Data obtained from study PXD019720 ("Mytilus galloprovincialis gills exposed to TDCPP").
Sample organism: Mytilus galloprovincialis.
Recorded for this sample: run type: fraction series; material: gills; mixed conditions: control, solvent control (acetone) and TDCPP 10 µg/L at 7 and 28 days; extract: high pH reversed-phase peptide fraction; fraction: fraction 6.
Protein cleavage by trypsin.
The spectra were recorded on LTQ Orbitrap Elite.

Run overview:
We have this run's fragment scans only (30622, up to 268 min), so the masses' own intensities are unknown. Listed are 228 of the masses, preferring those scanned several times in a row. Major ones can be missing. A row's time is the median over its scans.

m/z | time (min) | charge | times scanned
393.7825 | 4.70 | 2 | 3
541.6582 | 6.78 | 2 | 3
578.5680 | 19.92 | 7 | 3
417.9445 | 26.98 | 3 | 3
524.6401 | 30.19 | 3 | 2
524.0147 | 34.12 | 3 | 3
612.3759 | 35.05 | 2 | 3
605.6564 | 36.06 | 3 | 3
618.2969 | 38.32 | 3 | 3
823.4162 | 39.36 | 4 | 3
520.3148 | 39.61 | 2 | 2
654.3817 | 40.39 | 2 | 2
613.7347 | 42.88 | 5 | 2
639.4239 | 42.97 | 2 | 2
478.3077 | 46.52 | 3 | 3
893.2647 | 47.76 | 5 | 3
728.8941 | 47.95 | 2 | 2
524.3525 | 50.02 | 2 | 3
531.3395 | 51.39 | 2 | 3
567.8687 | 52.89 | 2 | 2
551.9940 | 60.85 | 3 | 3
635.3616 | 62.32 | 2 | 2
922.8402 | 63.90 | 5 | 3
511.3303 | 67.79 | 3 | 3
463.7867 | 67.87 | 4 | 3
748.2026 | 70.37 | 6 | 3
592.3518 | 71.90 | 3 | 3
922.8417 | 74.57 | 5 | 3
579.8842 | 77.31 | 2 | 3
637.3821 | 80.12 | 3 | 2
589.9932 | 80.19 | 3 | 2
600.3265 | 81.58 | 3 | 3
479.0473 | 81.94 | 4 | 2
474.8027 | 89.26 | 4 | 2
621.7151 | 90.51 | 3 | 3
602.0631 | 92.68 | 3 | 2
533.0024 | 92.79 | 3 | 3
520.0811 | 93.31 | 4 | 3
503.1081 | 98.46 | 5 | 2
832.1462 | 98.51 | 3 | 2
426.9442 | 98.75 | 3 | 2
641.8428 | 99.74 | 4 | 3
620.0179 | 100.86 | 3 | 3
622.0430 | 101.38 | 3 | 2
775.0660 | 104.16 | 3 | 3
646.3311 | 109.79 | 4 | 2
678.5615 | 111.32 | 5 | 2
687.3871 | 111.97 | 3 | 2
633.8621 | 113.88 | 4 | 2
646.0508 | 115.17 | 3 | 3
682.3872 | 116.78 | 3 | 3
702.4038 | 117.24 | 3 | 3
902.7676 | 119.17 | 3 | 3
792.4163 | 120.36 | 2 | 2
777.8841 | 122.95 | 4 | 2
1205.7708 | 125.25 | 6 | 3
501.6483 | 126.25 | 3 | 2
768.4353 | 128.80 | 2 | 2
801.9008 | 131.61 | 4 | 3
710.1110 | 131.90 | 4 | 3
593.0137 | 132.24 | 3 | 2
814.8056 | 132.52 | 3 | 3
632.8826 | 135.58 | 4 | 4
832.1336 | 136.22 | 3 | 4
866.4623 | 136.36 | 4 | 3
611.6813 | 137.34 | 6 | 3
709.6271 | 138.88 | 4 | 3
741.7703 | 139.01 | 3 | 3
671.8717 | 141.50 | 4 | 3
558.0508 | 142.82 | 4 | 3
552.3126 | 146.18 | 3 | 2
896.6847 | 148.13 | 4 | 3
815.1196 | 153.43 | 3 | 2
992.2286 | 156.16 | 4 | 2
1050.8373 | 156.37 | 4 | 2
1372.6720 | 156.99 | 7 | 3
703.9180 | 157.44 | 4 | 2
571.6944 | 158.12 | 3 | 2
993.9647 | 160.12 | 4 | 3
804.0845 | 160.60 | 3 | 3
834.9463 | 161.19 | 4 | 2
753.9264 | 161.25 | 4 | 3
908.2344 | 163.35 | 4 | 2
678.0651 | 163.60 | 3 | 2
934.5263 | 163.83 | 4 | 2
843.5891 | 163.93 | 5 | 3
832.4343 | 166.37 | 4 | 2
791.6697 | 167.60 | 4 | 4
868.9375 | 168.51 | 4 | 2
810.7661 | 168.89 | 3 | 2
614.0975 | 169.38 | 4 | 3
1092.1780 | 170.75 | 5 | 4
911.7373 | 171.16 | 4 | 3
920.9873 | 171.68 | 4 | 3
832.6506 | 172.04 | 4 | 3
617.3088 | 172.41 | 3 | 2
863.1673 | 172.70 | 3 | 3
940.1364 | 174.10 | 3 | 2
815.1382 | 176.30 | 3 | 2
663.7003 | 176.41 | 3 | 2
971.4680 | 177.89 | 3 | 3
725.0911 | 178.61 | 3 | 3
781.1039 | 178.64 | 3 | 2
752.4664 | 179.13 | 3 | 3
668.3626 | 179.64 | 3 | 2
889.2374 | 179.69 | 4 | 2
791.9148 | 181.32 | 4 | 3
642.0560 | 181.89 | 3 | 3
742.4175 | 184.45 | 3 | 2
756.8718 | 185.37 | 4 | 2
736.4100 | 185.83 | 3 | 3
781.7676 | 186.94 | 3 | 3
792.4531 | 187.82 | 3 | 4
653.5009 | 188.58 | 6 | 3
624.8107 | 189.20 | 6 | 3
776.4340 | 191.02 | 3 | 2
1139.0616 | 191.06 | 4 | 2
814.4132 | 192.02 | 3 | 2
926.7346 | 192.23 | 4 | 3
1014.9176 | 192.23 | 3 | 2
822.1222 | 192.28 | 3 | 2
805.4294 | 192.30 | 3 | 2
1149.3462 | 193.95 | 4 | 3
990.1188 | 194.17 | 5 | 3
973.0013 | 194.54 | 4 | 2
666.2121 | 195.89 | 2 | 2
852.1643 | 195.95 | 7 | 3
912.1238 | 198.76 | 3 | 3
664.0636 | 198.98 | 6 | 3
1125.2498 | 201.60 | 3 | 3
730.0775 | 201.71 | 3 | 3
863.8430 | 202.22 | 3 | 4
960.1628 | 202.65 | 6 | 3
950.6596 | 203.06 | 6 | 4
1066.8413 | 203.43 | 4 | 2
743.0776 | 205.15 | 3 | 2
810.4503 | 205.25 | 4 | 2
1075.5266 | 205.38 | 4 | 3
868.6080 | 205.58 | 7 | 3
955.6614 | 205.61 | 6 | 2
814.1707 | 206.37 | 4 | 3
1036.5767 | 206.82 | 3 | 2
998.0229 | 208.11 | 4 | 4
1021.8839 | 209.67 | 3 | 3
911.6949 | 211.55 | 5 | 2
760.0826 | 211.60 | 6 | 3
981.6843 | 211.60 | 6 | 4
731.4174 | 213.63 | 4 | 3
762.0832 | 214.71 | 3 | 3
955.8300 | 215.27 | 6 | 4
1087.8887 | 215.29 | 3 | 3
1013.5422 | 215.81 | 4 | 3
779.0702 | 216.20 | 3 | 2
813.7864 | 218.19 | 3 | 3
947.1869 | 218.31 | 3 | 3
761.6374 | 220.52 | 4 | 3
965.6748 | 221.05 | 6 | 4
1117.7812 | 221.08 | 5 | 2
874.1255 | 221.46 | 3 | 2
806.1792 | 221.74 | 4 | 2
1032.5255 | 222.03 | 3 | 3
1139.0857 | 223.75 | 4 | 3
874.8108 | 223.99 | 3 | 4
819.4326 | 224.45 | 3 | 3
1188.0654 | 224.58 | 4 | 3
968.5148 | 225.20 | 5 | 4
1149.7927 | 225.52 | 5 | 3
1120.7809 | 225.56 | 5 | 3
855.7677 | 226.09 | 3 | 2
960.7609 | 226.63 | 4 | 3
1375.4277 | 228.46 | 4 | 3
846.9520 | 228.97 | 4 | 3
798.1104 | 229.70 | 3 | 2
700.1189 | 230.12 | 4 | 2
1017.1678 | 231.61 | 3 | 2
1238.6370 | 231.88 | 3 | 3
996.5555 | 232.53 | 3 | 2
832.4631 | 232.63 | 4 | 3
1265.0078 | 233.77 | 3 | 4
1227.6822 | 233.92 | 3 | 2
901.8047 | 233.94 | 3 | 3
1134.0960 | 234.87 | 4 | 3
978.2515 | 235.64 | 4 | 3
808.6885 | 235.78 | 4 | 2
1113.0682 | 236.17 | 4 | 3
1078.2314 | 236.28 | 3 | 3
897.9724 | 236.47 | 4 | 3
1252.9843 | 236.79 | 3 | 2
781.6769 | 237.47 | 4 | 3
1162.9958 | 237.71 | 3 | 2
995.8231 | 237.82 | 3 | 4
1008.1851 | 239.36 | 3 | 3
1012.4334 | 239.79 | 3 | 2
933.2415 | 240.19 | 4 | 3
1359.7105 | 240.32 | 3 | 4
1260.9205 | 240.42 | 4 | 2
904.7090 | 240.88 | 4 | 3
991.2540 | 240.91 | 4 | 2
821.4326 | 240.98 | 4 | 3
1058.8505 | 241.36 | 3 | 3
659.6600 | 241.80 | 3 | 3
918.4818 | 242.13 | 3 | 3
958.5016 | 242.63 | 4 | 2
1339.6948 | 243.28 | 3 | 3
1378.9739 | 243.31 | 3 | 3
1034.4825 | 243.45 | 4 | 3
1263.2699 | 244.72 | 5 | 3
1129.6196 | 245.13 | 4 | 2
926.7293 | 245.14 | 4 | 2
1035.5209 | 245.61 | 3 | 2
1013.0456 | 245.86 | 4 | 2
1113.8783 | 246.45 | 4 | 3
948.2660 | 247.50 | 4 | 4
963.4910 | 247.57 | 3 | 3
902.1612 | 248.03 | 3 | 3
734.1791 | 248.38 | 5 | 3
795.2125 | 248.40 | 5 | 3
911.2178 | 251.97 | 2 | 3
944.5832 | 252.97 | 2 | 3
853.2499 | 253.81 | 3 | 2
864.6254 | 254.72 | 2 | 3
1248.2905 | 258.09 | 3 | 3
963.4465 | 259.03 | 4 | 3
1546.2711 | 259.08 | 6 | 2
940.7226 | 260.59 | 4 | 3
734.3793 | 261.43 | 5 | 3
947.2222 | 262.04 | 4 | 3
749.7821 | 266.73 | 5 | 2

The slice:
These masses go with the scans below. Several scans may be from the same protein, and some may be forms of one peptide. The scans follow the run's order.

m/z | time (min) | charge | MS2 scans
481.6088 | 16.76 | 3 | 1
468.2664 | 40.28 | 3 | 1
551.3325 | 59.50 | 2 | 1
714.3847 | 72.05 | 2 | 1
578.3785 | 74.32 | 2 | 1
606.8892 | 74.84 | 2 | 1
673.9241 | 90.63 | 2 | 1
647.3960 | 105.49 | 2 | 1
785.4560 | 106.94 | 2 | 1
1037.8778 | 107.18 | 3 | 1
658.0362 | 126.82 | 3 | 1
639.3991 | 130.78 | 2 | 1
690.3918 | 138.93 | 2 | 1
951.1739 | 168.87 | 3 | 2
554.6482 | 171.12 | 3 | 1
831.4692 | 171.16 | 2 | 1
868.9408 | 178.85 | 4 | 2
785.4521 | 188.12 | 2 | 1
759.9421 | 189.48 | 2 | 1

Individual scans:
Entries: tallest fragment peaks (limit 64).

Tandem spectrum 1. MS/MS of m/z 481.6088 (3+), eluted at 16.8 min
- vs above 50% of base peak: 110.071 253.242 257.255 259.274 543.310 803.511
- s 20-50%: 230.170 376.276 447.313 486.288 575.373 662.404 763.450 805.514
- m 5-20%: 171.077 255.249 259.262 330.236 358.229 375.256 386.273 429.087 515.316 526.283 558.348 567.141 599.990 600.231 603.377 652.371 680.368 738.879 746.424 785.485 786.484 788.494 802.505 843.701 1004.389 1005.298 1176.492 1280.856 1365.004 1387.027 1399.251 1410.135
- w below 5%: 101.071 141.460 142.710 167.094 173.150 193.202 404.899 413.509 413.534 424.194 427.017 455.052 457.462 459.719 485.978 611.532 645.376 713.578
Marked peaks: [(376.276, "y1 +K(tmt)"), (447.313, "y2 +A"), (575.373, "y3 +Q"), (662.404, "y4 +S"), (763.450, "y5 +T"), (358.229, "b1 +(tmt)-Q"), (486.288, "b2 +Q"), (543.310, "b3 +G"), (680.368, "b4 +H"), (558.348, "y3-NH3"), (645.376, "y4-NH3"), (746.424, "y5-NH3"), (526.283, "b3-NH3"), (330.236, "a1"), (515.316, "a3"), (652.371, "a4"), (424.194, "internal-QGHT"), (101.071, "imm(Q)"), (110.071, "imm(H)"), (230.170, "cleaved tag")]
Peptide candidates:
1. (tmt)-QQGHTSQAK(tmt), 0.99
From: Protein transport protein Sec31A (MGAL_10B003759, A0A8B6DRZ8)

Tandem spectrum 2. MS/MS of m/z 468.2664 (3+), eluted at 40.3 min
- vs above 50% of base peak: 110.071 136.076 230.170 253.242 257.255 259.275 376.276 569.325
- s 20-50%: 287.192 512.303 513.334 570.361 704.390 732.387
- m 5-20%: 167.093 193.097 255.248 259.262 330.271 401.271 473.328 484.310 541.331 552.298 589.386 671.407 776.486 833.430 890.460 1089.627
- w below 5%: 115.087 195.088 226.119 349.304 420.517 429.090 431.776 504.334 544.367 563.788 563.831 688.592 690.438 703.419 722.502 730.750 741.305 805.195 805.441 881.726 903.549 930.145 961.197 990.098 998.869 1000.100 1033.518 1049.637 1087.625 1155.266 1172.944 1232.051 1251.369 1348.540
Marked peaks: [(376.276, "y1 +K(tmt)"), (513.334, "y2 +H"), (570.361, "y3 +G"), (671.407, "y4 +T"), (287.192, "b1 +(tmt)-G"), (512.303, "b3 +PQ"), (569.325, "b4 +G"), (732.387, "b5 +Y"), (833.430, "b6 +T"), (890.460, "b7 +G"), (552.298, "b4-NH3"), (484.310, "a3"), (541.331, "a4"), (704.390, "a5"), (805.441, "a6"), (167.093, "internal-GH-CO"), (195.088, "internal-GH"), (226.119, "internal-PQ"), (110.071, "imm(H)"), (136.076, "imm(Y)"), (230.170, "cleaved tag")]
Peptide candidates:
1. (tmt)-GPQGYTGHK(tmt), 0.99
From: Uncharacterized protein (MGAL_10B003274, A0A8B6EZW5)

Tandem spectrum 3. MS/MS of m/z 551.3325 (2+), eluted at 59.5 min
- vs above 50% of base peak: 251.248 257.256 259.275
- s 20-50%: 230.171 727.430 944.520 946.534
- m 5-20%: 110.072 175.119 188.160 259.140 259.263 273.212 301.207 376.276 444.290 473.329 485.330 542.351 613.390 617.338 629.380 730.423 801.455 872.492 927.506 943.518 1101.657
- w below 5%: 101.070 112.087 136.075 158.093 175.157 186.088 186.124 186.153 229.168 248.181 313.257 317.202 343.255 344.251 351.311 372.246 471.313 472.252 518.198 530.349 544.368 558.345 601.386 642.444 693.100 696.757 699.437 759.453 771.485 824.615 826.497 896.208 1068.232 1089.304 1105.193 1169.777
Marked peaks: [(175.119, "y1 +R"), (343.255, "b1 +(tmt)-L"), (471.313, "b2 +Q"), (542.351, "b3 +A"), (613.390, "b4 +A"), (727.430, "b5 +N"), (826.497, "b6 +V"), (158.093, "y1-NH3"), (259.140, "y2-NH3"), (472.252, "y4-NH3"), (699.437, "a5"), (1101.657, "precursor"), (101.070, "imm(Q)"), (112.087, "imm(R-NH3)"), (230.171, "cleaved tag")]
Peptide candidates:
1. (tmt)-LQAANVTR, 0.90
From: Uncharacterized protein (MGAL_10B029899, A0A8B6FBE7)

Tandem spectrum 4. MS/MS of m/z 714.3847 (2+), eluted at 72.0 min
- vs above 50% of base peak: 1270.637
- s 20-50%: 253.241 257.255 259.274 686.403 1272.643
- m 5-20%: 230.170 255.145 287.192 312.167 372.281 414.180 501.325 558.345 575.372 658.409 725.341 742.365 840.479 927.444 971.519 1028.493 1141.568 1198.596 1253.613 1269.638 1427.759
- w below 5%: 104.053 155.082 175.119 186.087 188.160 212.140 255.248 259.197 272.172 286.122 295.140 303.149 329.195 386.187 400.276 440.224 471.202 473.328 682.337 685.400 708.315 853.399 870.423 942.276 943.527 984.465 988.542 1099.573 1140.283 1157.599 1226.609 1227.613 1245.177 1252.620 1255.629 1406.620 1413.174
Marked peaks: [(175.119, "y1 +R"), (272.172, "y2 +P"), (329.195, "y3 +G"), (742.365, "y7"), (870.423, "y8 +Q"), (927.444, "y9 +G"), (1028.493, "y10 +T"), (1141.568, "y11 +L"), (287.192, "b1 +(tmt)-G"), (400.276, "b2 +L"), (501.325, "b3 +T"), (558.345, "b4 +G"), (686.403, "b5 +Q"), (840.479, "b7 +PG"), (971.519, "b8 +M"), (1099.573, "b9 +Q"), (255.145, "y2-NH3"), (312.167, "y3-NH3"), (440.224, "y4-NH3"), (725.341, "y7-NH3"), (853.399, "y8-NH3"), (259.197, "a1"), (372.281, "a2"), (473.328, "a3"), (658.409, "a5"), (943.527, "a8"), (1427.759, "precursor"), (286.122, "internal-PGM"), (414.180, "internal-QPGM"), (471.202, "internal-PGMQG"), (104.053, "imm(M)"), (230.170, "cleaved tag")]
Peptide candidates:
1. (tmt)-GLTGQPGMQGPR, 0.99
From: Uncharacterized protein (MGAL_10B003274, A0A8B6EZW5)

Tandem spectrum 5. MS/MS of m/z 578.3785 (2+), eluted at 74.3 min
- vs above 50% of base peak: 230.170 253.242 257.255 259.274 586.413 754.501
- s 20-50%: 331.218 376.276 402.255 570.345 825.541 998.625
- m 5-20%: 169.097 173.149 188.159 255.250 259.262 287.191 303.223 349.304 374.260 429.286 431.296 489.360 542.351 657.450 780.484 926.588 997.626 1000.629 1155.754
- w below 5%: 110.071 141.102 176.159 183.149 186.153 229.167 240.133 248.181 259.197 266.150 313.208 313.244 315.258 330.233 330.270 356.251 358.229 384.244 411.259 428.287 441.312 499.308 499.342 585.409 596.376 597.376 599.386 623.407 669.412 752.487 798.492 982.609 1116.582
Marked peaks: [(376.276, "y1 +K(tmt)"), (489.360, "y2 +L"), (586.413, "y3 +P"), (657.450, "y4 +A"), (754.501, "y5 +P"), (825.541, "y6 +A"), (331.218, "b1 +(tmt)-T"), (402.255, "b2 +A"), (499.308, "b3 +P"), (570.345, "b4 +A"), (780.484, "b6 +PL"), (384.244, "b2-H2O"), (303.223, "a1"), (374.260, "a2"), (542.351, "a4"), (752.487, "a6"), (1155.754, "precursor"), (240.133, "internal-APA"), (266.150, "internal-PAP"), (230.170, "cleaved tag")]
Peptide candidates:
1. (tmt)-TAPAPLK(tmt), 0.99
From: Uncharacterized protein (MGAL_10B003274, A0A8B6EZW5)

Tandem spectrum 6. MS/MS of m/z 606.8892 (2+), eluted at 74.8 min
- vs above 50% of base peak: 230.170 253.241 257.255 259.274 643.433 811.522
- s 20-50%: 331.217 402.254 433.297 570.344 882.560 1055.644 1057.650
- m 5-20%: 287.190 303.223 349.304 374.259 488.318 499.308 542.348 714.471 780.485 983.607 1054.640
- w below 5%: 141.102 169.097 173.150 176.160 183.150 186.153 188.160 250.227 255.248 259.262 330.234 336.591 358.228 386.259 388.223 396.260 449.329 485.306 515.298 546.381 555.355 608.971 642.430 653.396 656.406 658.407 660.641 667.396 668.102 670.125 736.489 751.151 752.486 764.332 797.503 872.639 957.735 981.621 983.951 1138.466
Against scan 5, this peptide measures about 57.02 Da heavier. Shared peaks include scan 5's b1, b2, b3, b4 and b6. Moved by the same mass: scan 5's y1 to 433.297 (y2 here), y2 to 546.381 (y3 here), y3 to 643.433 (y4 here), y4 to 714.471 (y5 here), y5 to 811.522 (y6 here).
Marked peaks: [(433.297, "y2 +K(tmt)G"), (546.381, "y3 +L"), (643.433, "y4 +P"), (714.471, "y5 +A"), (811.522, "y6 +P"), (882.560, "y7 +A"), (331.217, "b1 +(tmt)-T"), (402.254, "b2 +A"), (499.308, "b3 +P"), (570.344, "b4 +A"), (667.396, "b5 +P"), (780.485, "b6 +L"), (303.223, "a1"), (374.259, "a2"), (542.348, "a4"), (752.486, "a6"), (141.102, "internal-AP-CO"), (169.097, "internal-AP"), (736.489, "internal-PAPLK(tmt)"), (230.170, "cleaved tag")]
Peptide candidates:
1. (tmt)-TAPAPLK(tmt)G, 0.99
From: Uncharacterized protein (MGAL_10B003274, A0A8B6EZW5)

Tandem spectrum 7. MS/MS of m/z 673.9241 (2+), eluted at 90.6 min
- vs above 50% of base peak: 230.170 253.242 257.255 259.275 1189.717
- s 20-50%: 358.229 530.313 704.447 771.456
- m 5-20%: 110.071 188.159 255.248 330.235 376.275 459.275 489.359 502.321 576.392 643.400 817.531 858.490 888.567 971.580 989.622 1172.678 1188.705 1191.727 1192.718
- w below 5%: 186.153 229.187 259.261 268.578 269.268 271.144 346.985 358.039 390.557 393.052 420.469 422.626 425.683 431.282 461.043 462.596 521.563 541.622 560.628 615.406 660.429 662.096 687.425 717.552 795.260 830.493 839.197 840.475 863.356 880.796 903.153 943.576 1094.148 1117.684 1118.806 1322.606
Marked peaks: [(376.275, "y1 +K(tmt)"), (489.359, "y2 +I"), (576.392, "y3 +S"), (704.447, "y4 +Q"), (817.531, "y5 +L"), (888.567, "y6 +A"), (989.622, "y7 +T"), (358.229, "b1 +(tmt)-Q"), (459.275, "b2 +T"), (530.313, "b3 +A"), (643.400, "b4 +L"), (771.456, "b5 +Q"), (858.490, "b6 +S"), (971.580, "b7 +I"), (687.425, "y4-NH3"), (840.475, "b6-H2O"), (330.235, "a1"), (431.282, "a2"), (502.321, "a3"), (615.406, "a4"), (830.493, "a6"), (943.576, "a7"), (230.170, "cleaved tag")]
Peptide candidates:
1. (tmt)-QTALQSIK(tmt), 0.99
From: Dystonin (MGAL_10B005240, A0A8B6H9N8)

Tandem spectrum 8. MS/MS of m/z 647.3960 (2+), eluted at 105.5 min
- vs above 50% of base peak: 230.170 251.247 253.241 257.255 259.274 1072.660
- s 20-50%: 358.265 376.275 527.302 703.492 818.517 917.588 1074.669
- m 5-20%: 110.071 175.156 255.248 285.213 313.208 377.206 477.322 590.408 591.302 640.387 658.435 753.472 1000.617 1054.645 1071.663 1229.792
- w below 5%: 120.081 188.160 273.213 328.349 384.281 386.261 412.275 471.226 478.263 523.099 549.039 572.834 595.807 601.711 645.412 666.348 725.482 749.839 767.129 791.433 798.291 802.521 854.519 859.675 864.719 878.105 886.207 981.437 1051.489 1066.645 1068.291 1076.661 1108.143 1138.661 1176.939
Marked peaks: [(376.275, "y1 +K(tmt)"), (477.322, "y2 +T"), (590.408, "y3 +I"), (703.492, "y4 +I"), (818.517, "y5 +D"), (917.588, "y6 +V"), (377.206, "b1 +(tmt)-M(ox)"), (591.302, "b3 +VD"), (358.265, "y1-H2O"), (412.275, "b2-CH4SO"), (527.302, "b3-CH4SO"), (640.387, "b4-CH4SO"), (753.472, "b5-CH4SO"), (854.519, "b6-CH4SO"), (230.170, "cleaved tag")]
Peptide candidates:
1. (tmt)-M(ox)VDIITK(tmt), 0.90
From: Small ribosomal subunit protein eS1 (MGAL_10B057105, A0A8B6CX88)

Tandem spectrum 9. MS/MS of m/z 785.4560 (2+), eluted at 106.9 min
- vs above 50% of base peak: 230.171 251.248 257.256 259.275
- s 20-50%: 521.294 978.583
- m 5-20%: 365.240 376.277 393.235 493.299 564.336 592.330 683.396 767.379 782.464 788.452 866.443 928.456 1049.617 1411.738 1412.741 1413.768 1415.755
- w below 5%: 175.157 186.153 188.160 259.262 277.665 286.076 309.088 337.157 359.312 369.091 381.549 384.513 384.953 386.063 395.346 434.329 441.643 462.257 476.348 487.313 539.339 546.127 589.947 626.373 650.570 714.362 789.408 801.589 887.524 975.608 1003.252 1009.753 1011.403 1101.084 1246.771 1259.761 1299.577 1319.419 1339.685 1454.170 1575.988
Marked peaks: [(376.277, "y1 +K(tmt)"), (539.339, "y2 +Y"), (626.373, "y3 +S"), (683.396, "y4 +G"), (782.464, "y5 +V"), (978.583, "y7 +PV"), (1049.617, "y8 +A"), (393.235, "b1 +(tmt)-Y"), (521.294, "b2 +Q"), (592.330, "b3 +A"), (788.452, "b5 +PV"), (887.524, "b6 +V"), (365.240, "a1"), (493.299, "a2"), (564.336, "a3"), (230.171, "cleaved tag")]
Peptide candidates:
1. (tmt)-YQAPVVGSYK(tmt), 0.99
From: Uncharacterized protein (MGAL_10B003274, A0A8B6EZW5)

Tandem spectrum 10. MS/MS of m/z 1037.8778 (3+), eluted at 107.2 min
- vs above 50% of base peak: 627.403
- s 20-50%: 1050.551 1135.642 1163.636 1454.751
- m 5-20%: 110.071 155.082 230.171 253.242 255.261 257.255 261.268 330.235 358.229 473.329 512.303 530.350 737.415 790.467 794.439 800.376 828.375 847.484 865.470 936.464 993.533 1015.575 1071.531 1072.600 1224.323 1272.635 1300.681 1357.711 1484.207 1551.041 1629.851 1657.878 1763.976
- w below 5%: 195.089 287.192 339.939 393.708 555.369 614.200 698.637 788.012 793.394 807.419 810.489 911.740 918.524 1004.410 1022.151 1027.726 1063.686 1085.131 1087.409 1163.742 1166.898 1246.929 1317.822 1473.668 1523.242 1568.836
Marked peaks: [(473.329, "y2 +PK(tmt)"), (530.350, "y3 +G"), (627.403, "y4 +P"), (790.467, "y5 +Y"), (847.484, "y6 +G"), (918.524, "y7 +A"), (1015.575, "y8 +P"), (1072.600, "y9 +G"), (287.192, "b1 +(tmt)-G"), (358.229, "b2 +A"), (512.303, "b4 +PG"), (737.415, "b6 +PQ"), (794.439, "b7 +G"), (865.470, "b8 +A"), (993.533, "b9 +Q"), (1050.551, "b10 +G"), (1163.636, "b11 +L"), (1357.711, "b13 +HG"), (330.235, "a2"), (1135.642, "a11"), (155.082, "internal-PG"), (195.089, "internal-HG"), (110.071, "imm(H)"), (230.171, "cleaved tag")]
Peptide candidates:
1. (tmt)-GAPGPQGAQGLHGATGAPGPMGPAGYPGPK(tmt), 0.99
From: Uncharacterized protein (MGAL_10B003274, A0A8B6EZW5)

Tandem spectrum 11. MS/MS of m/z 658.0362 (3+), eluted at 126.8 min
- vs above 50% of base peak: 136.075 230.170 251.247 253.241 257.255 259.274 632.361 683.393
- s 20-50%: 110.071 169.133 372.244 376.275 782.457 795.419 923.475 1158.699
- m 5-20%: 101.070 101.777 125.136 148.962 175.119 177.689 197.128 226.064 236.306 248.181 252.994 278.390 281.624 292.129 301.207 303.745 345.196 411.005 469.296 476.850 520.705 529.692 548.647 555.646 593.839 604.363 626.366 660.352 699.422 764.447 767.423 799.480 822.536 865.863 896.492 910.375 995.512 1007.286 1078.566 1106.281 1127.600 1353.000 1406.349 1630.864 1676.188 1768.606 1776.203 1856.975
Relative to scan 9, the neutral mass is about 402.19 Da heavier. The peaks in common include scan 9's y1, y3, y4 and y5. Moved by the same mass: that scan's b1 to 795.419 (b5 here), b2 to 923.475 (b6 here).
Marked peaks: [(376.275, "y1 +K(tmt)"), (626.366, "y3 +SY"), (683.393, "y4 +G"), (782.457, "y5 +V"), (301.207, "b1 +(tmt)-A"), (372.244, "b2 +A"), (469.296, "b3 +P"), (632.361, "b4 +Y"), (795.419, "b5 +Y"), (923.475, "b6 +Q"), (764.447, "y5-H2O"), (604.363, "a4"), (767.423, "a5"), (101.070, "imm(Q)"), (136.075, "imm(Y)"), (230.170, "cleaved tag")]
Peptide candidates:
1. (tmt)-AAPYYQAPVVGSYK(tmt), 0.99
From: Uncharacterized protein (MGAL_10B003274, A0A8B6EZW5)

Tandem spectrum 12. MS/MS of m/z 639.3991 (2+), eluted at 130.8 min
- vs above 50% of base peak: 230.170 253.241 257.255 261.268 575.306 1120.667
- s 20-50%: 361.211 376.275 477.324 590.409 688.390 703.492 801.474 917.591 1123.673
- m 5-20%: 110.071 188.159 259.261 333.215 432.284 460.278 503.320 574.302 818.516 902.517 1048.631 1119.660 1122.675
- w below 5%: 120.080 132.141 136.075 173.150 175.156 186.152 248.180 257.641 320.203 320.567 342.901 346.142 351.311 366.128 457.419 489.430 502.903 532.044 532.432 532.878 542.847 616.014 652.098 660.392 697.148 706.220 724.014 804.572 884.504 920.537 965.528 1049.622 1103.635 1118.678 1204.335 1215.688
Compared with scan 8, the neutral mass is about 15.99 Da lighter. Shared peaks include scan 8's y1, y2, y3, y4, y5 and y6. Moved by the same mass: scan 8's b1 to 361.211, b3 to 575.306.
Marked peaks: [(376.275, "y1 +K(tmt)"), (477.324, "y2 +T"), (590.409, "y3 +I"), (703.492, "y4 +I"), (818.516, "y5 +D"), (917.591, "y6 +V"), (361.211, "b1 +(tmt)-M"), (460.278, "b2 +V"), (575.306, "b3 +D"), (688.390, "b4 +I"), (801.474, "b5 +I"), (902.517, "b6 +T"), (884.504, "b6-H2O"), (333.215, "a1"), (432.284, "a2"), (660.392, "a4"), (230.170, "cleaved tag")]
Peptide candidates:
1. (tmt)-MVDIITK(tmt), 0.99
From: Small ribosomal subunit protein eS1 (MGAL_10B057105, A0A8B6CX88)

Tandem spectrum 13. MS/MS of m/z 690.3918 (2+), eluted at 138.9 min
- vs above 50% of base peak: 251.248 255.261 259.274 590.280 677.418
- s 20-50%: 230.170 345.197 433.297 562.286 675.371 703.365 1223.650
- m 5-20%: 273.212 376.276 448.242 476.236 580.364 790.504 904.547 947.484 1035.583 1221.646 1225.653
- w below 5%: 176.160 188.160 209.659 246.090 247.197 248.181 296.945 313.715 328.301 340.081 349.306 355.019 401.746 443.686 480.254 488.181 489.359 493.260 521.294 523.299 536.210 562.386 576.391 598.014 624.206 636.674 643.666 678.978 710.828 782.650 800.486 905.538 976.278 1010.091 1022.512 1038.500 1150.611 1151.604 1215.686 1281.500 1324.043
Marked peaks: [(376.276, "y1 +K(tmt)"), (433.297, "y2 +G"), (580.364, "y3 +F"), (677.418, "y4 +P"), (790.504, "y5 +L"), (904.547, "y6 +N"), (1035.583, "y7 +M"), (345.197, "b1 +(tmt)-D"), (476.236, "b2 +M"), (590.280, "b3 +N"), (703.365, "b4 +L"), (947.484, "b6 +PF"), (448.242, "a2"), (562.286, "a3"), (675.371, "a4"), (246.090, "internal-MN"), (230.170, "cleaved tag")]
Peptide candidates:
1. (tmt)-DMNLPFGK(tmt), 0.99
From: Uncharacterized protein (MGAL_10B005637, A0A8B6FYG0)

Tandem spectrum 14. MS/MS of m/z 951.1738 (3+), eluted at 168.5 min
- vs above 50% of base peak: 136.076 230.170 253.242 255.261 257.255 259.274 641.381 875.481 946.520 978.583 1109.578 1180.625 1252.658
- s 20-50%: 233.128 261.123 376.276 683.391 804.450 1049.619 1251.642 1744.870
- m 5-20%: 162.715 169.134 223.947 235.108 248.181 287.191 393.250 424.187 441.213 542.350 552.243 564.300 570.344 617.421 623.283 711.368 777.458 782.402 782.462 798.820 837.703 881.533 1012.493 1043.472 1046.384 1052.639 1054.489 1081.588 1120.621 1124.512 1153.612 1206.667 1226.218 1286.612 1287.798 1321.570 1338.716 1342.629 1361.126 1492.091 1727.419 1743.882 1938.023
Compared with scan 11, this peptide measures about 879.41 Da heavier. Shared peaks include scan 11's y1, y4 and y5. Shifted by that mass: that scan's b1 to 1180.625 (b10 here), b2 to 1251.642 (b11 here).
Marked peaks: [(376.276, "y1 +K(tmt)"), (683.391, "y4 +GSY"), (782.462, "y5 +V"), (881.533, "y6 +V"), (978.583, "y7 +P"), (1049.619, "y8 +A"), (287.191, "b1 +(tmt)-G"), (570.344, "b4 +PSV"), (641.381, "b5 +A"), (804.450, "b6 +Y"), (875.481, "b7 +A"), (946.520, "b8 +A"), (1109.578, "b9 +Y"), (1180.625, "b10 +A"), (1251.642, "b11 +A"), (542.350, "a4"), (1081.588, "a9"), (233.128, "internal-PY-CO"), (235.108, "internal-AY"), (261.123, "internal-PY"), (424.187, "internal-PYY"), (552.243, "internal-PYYQ"), (623.283, "internal-PYYQA"), (136.076, "imm(Y)"), (230.170, "cleaved tag")]
Peptide candidates:
1. (tmt)-GPSVAYAAYAAPYYQAPVVGSYK(tmt), 0.99
From: Uncharacterized protein (MGAL_10B003274, A0A8B6EZW5)

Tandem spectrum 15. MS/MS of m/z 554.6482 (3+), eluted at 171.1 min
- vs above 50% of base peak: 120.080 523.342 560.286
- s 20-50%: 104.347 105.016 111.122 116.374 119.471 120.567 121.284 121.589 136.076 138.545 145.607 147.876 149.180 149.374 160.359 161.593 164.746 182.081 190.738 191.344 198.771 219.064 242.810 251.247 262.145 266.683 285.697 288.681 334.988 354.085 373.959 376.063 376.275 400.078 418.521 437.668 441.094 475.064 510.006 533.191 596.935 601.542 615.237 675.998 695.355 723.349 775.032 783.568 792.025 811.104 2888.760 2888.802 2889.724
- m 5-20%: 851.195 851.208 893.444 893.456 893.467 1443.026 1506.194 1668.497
Marked peaks: [(376.275, "y1 +K(tmt)"), (523.342, "y2 +F"), (560.286, "b4"), (723.349, "b5 +Y"), (893.456, "b7 +IG"), (695.355, "a5"), (120.080, "imm(F)"), (136.076, "imm(Y)")]
Peptide candidates:
1. (tmt)-DSAGYIGFVFK(tmt), 0.99
From: Syntenin-1 (MGAL_10B005038, A0A8B6GFB3)

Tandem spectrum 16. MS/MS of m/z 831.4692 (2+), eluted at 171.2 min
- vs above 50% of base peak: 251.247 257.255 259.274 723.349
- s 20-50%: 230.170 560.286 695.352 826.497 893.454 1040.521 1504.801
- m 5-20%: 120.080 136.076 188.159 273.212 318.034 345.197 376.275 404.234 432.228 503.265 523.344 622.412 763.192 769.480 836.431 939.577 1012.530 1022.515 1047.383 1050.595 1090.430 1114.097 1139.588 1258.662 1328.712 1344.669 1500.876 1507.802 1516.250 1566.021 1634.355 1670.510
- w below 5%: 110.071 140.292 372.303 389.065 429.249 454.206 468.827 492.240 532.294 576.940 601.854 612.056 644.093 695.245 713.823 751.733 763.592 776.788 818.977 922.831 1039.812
The same neutral mass as scan 15, in a different charge state and at about the same time. Shared peaks include that scan's b4, b5, b7, y1 and y2.
Marked peaks: [(376.275, "y1 +K(tmt)"), (523.344, "y2 +F"), (622.412, "y3 +V"), (769.480, "y4 +F"), (826.497, "y5 +G"), (939.577, "y6 +I"), (345.197, "b1 +(tmt)-D"), (432.228, "b2 +S"), (503.265, "b3 +A"), (560.286, "b4 +G"), (723.349, "b5 +Y"), (836.431, "b6 +I"), (893.454, "b7 +G"), (1040.521, "b8 +F"), (1139.588, "b9 +V"), (1022.515, "b8-H2O"), (404.234, "a2"), (532.294, "a4"), (695.352, "a5"), (1012.530, "a8"), (120.080, "imm(F)"), (136.076, "imm(Y)"), (230.170, "cleaved tag")]
Peptide candidates:
1. (tmt)-DSAGYIGFVFK(tmt), 0.99
From: Syntenin-1 (MGAL_10B005038, A0A8B6GFB3)

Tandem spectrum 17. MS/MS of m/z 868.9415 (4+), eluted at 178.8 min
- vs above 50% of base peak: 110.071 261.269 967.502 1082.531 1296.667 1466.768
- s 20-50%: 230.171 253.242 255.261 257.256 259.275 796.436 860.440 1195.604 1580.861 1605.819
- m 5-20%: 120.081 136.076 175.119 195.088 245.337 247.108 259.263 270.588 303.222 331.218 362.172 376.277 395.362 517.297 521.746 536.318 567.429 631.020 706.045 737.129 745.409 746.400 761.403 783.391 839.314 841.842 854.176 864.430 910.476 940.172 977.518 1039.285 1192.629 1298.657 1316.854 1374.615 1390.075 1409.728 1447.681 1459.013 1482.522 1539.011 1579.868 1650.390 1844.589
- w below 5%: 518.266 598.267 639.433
Marked peaks: [(175.119, "y1 +R"), (536.318, "y4 +TFL"), (796.436, "y6 +PY"), (910.476, "y7 +N"), (967.502, "y8 +G"), (1082.531, "y9 +D"), (1195.604, "y10 +L"), (1296.667, "y11 +T"), (1466.768, "y13 +GI"), (331.218, "b1 +(tmt)-T"), (517.297, "b2 +W"), (745.409, "b4 +LD"), (860.440, "b5 +D"), (1605.819, "b10"), (1298.657, "y21-NH3++"), (303.222, "a1"), (864.430, "precursor-H2O++++"), (195.088, "internal-HG"), (362.172, "internal-PYT"), (110.071, "imm(H)"), (120.081, "imm(F)"), (136.076, "imm(Y)"), (230.171, "cleaved tag")]
Peptide candidates:
1. (tmt)-TWLDDK(tmt)EGSDYTHGITLDGNPYTFLR, 0.99
From: Profilin (MGAL_10B057061, A0A8B6CHE6)

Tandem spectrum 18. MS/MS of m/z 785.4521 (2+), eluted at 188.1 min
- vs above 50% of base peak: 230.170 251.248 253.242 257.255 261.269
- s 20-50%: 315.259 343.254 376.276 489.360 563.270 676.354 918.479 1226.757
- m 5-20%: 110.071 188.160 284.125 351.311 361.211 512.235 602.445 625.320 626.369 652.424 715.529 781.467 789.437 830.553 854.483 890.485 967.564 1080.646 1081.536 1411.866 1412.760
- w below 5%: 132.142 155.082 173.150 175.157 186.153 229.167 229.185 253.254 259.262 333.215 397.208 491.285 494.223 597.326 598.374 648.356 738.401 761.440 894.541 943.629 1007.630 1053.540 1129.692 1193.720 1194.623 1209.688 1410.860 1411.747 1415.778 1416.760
Marked peaks: [(376.276, "y1 +K(tmt)"), (489.360, "y2 +L"), (652.424, "y3 +Y"), (781.467, "y4 +E"), (894.541, "y5 +I"), (1007.630, "y6 +L"), (1209.688, "y8 +SD"), (361.211, "b1 +(tmt)-M"), (563.270, "b3 +SD"), (676.354, "b4 +L"), (789.437, "b5 +I"), (918.479, "b6 +E"), (1081.536, "b7 +Y"), (1194.623, "b8 +L"), (333.215, "a1"), (648.356, "a4"), (761.440, "a5"), (890.485, "a6"), (230.170, "cleaved tag")]
Peptide candidates:
1. (tmt)-MSDLIEYLK(tmt), 0.99
From: Profilin (MGAL_10B057061, A0A8B6CHE6)
Another precursor seems to contribute: (tmt)-LPGEIDLILK(tmt) [z=2] - y3 602.445, b4 626.369, y4 715.529, y5 830.553, b6 854.483, b7 967.564, b8 1080.646, y9 1226.757

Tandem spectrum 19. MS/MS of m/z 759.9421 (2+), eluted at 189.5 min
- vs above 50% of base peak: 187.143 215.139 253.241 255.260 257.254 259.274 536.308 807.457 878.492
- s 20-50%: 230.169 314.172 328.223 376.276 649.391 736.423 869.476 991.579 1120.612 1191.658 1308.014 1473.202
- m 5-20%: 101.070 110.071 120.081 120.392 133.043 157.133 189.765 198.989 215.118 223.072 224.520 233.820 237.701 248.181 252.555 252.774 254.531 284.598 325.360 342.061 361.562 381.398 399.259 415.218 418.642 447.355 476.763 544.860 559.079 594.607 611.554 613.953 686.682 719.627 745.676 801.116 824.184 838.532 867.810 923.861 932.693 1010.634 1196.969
Marked peaks: [(376.276, "y1 +K(tmt)"), (536.308, "y2 +C(cam)"), (649.391, "y3 +L"), (736.423, "y4 +S"), (807.457, "y5 +A"), (878.492, "y6 +A"), (991.579, "y7 +I"), (1120.612, "y8 +E"), (1191.658, "y9 +A"), (215.139, "b2 +TI"), (328.223, "b3 +L"), (399.259, "b4 +A"), (187.143, "a2"), (314.172, "internal-LAE"), (133.043, "imm(C(cam))"), (230.169, "cleaved tag")]
Peptide candidates:
1. TILAEIAASLC(cam)K(tmt), 0.99
From: Uncharacterized protein (MGAL_10B005637, A0A8B6FYG0)

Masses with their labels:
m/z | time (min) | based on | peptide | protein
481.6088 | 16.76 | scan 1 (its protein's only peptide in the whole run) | (tmt)-QQGHTSQAK(tmt) | Protein transport protein Sec31A (A0A8B6DRZ8) (rests on one peptide)
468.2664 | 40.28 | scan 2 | (tmt)-GPQGYTGHK(tmt) | Uncharacterized protein (A0A8B6EZW5)
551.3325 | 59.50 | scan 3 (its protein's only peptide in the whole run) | (tmt)-LQAANVTR | Uncharacterized protein (A0A8B6FBE7) (rests on one peptide)
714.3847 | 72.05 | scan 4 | (tmt)-GLTGQPGMQGPR | Uncharacterized protein (A0A8B6EZW5)
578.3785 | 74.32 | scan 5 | (tmt)-TAPAPLK(tmt) | Uncharacterized protein (A0A8B6EZW5)
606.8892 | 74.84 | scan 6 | (tmt)-TAPAPLK(tmt)G | Uncharacterized protein (A0A8B6EZW5)
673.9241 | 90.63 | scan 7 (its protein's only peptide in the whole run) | (tmt)-QTALQSIK(tmt) | Dystonin (A0A8B6H9N8) (rests on one peptide)
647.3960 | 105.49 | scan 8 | (tmt)-M(ox)VDIITK(tmt) | Small ribosomal subunit protein eS1 (A0A8B6CX88)
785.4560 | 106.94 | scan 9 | (tmt)-YQAPVVGSYK(tmt) | Uncharacterized protein (A0A8B6EZW5)
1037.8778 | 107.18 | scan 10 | (tmt)-GAPGPQGAQGLHGATGAPGPMGPAGYPGPK(tmt) | Uncharacterized protein (A0A8B6EZW5)
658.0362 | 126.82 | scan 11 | (tmt)-AAPYYQAPVVGSYK(tmt) | Uncharacterized protein (A0A8B6EZW5)
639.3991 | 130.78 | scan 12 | (tmt)-MVDIITK(tmt) | Small ribosomal subunit protein eS1 (A0A8B6CX88)
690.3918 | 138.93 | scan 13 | (tmt)-DMNLPFGK(tmt) | Uncharacterized protein (A0A8B6FYG0)
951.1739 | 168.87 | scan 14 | (tmt)-GPSVAYAAYAAPYYQAPVVGSYK(tmt) | Uncharacterized protein (A0A8B6EZW5)
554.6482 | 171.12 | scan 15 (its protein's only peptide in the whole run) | (tmt)-DSAGYIGFVFK(tmt) | Syntenin-1 (A0A8B6GFB3) (rests on one peptide)
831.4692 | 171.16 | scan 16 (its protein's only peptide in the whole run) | (tmt)-DSAGYIGFVFK(tmt) | Syntenin-1 (A0A8B6GFB3) (rests on one peptide)
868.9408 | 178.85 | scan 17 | (tmt)-TWLDDK(tmt)EGSDYTHGITLDGNPYTFLR | Profilin (A0A8B6CHE6)
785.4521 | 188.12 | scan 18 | (tmt)-MSDLIEYLK(tmt) | Profilin (A0A8B6CHE6)
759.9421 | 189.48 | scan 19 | TILAEIAASLC(cam)K(tmt) | Uncharacterized protein (A0A8B6FYG0)

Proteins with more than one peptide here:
- Scans 2, 4, 5, 6, 9, 10, 11 and 14: 8 peptides of Uncharacterized protein (MGAL_10B003274, A0A8B6EZW5). These scans cover residues 99-119, 216-245 and 258-288 of its 288 residues.
- Scans 13 and 19: 2 peptides of Uncharacterized protein (MGAL_10B005637, A0A8B6FYG0). These scans cover residues 617-628 and 865-872 of its 1011 residues.
- Scans 17 and 18: 2 peptides of Profilin (MGAL_10B057061, A0A8B6CHE6). These scans cover residues 51-76 and 134-142 of its 146 residues.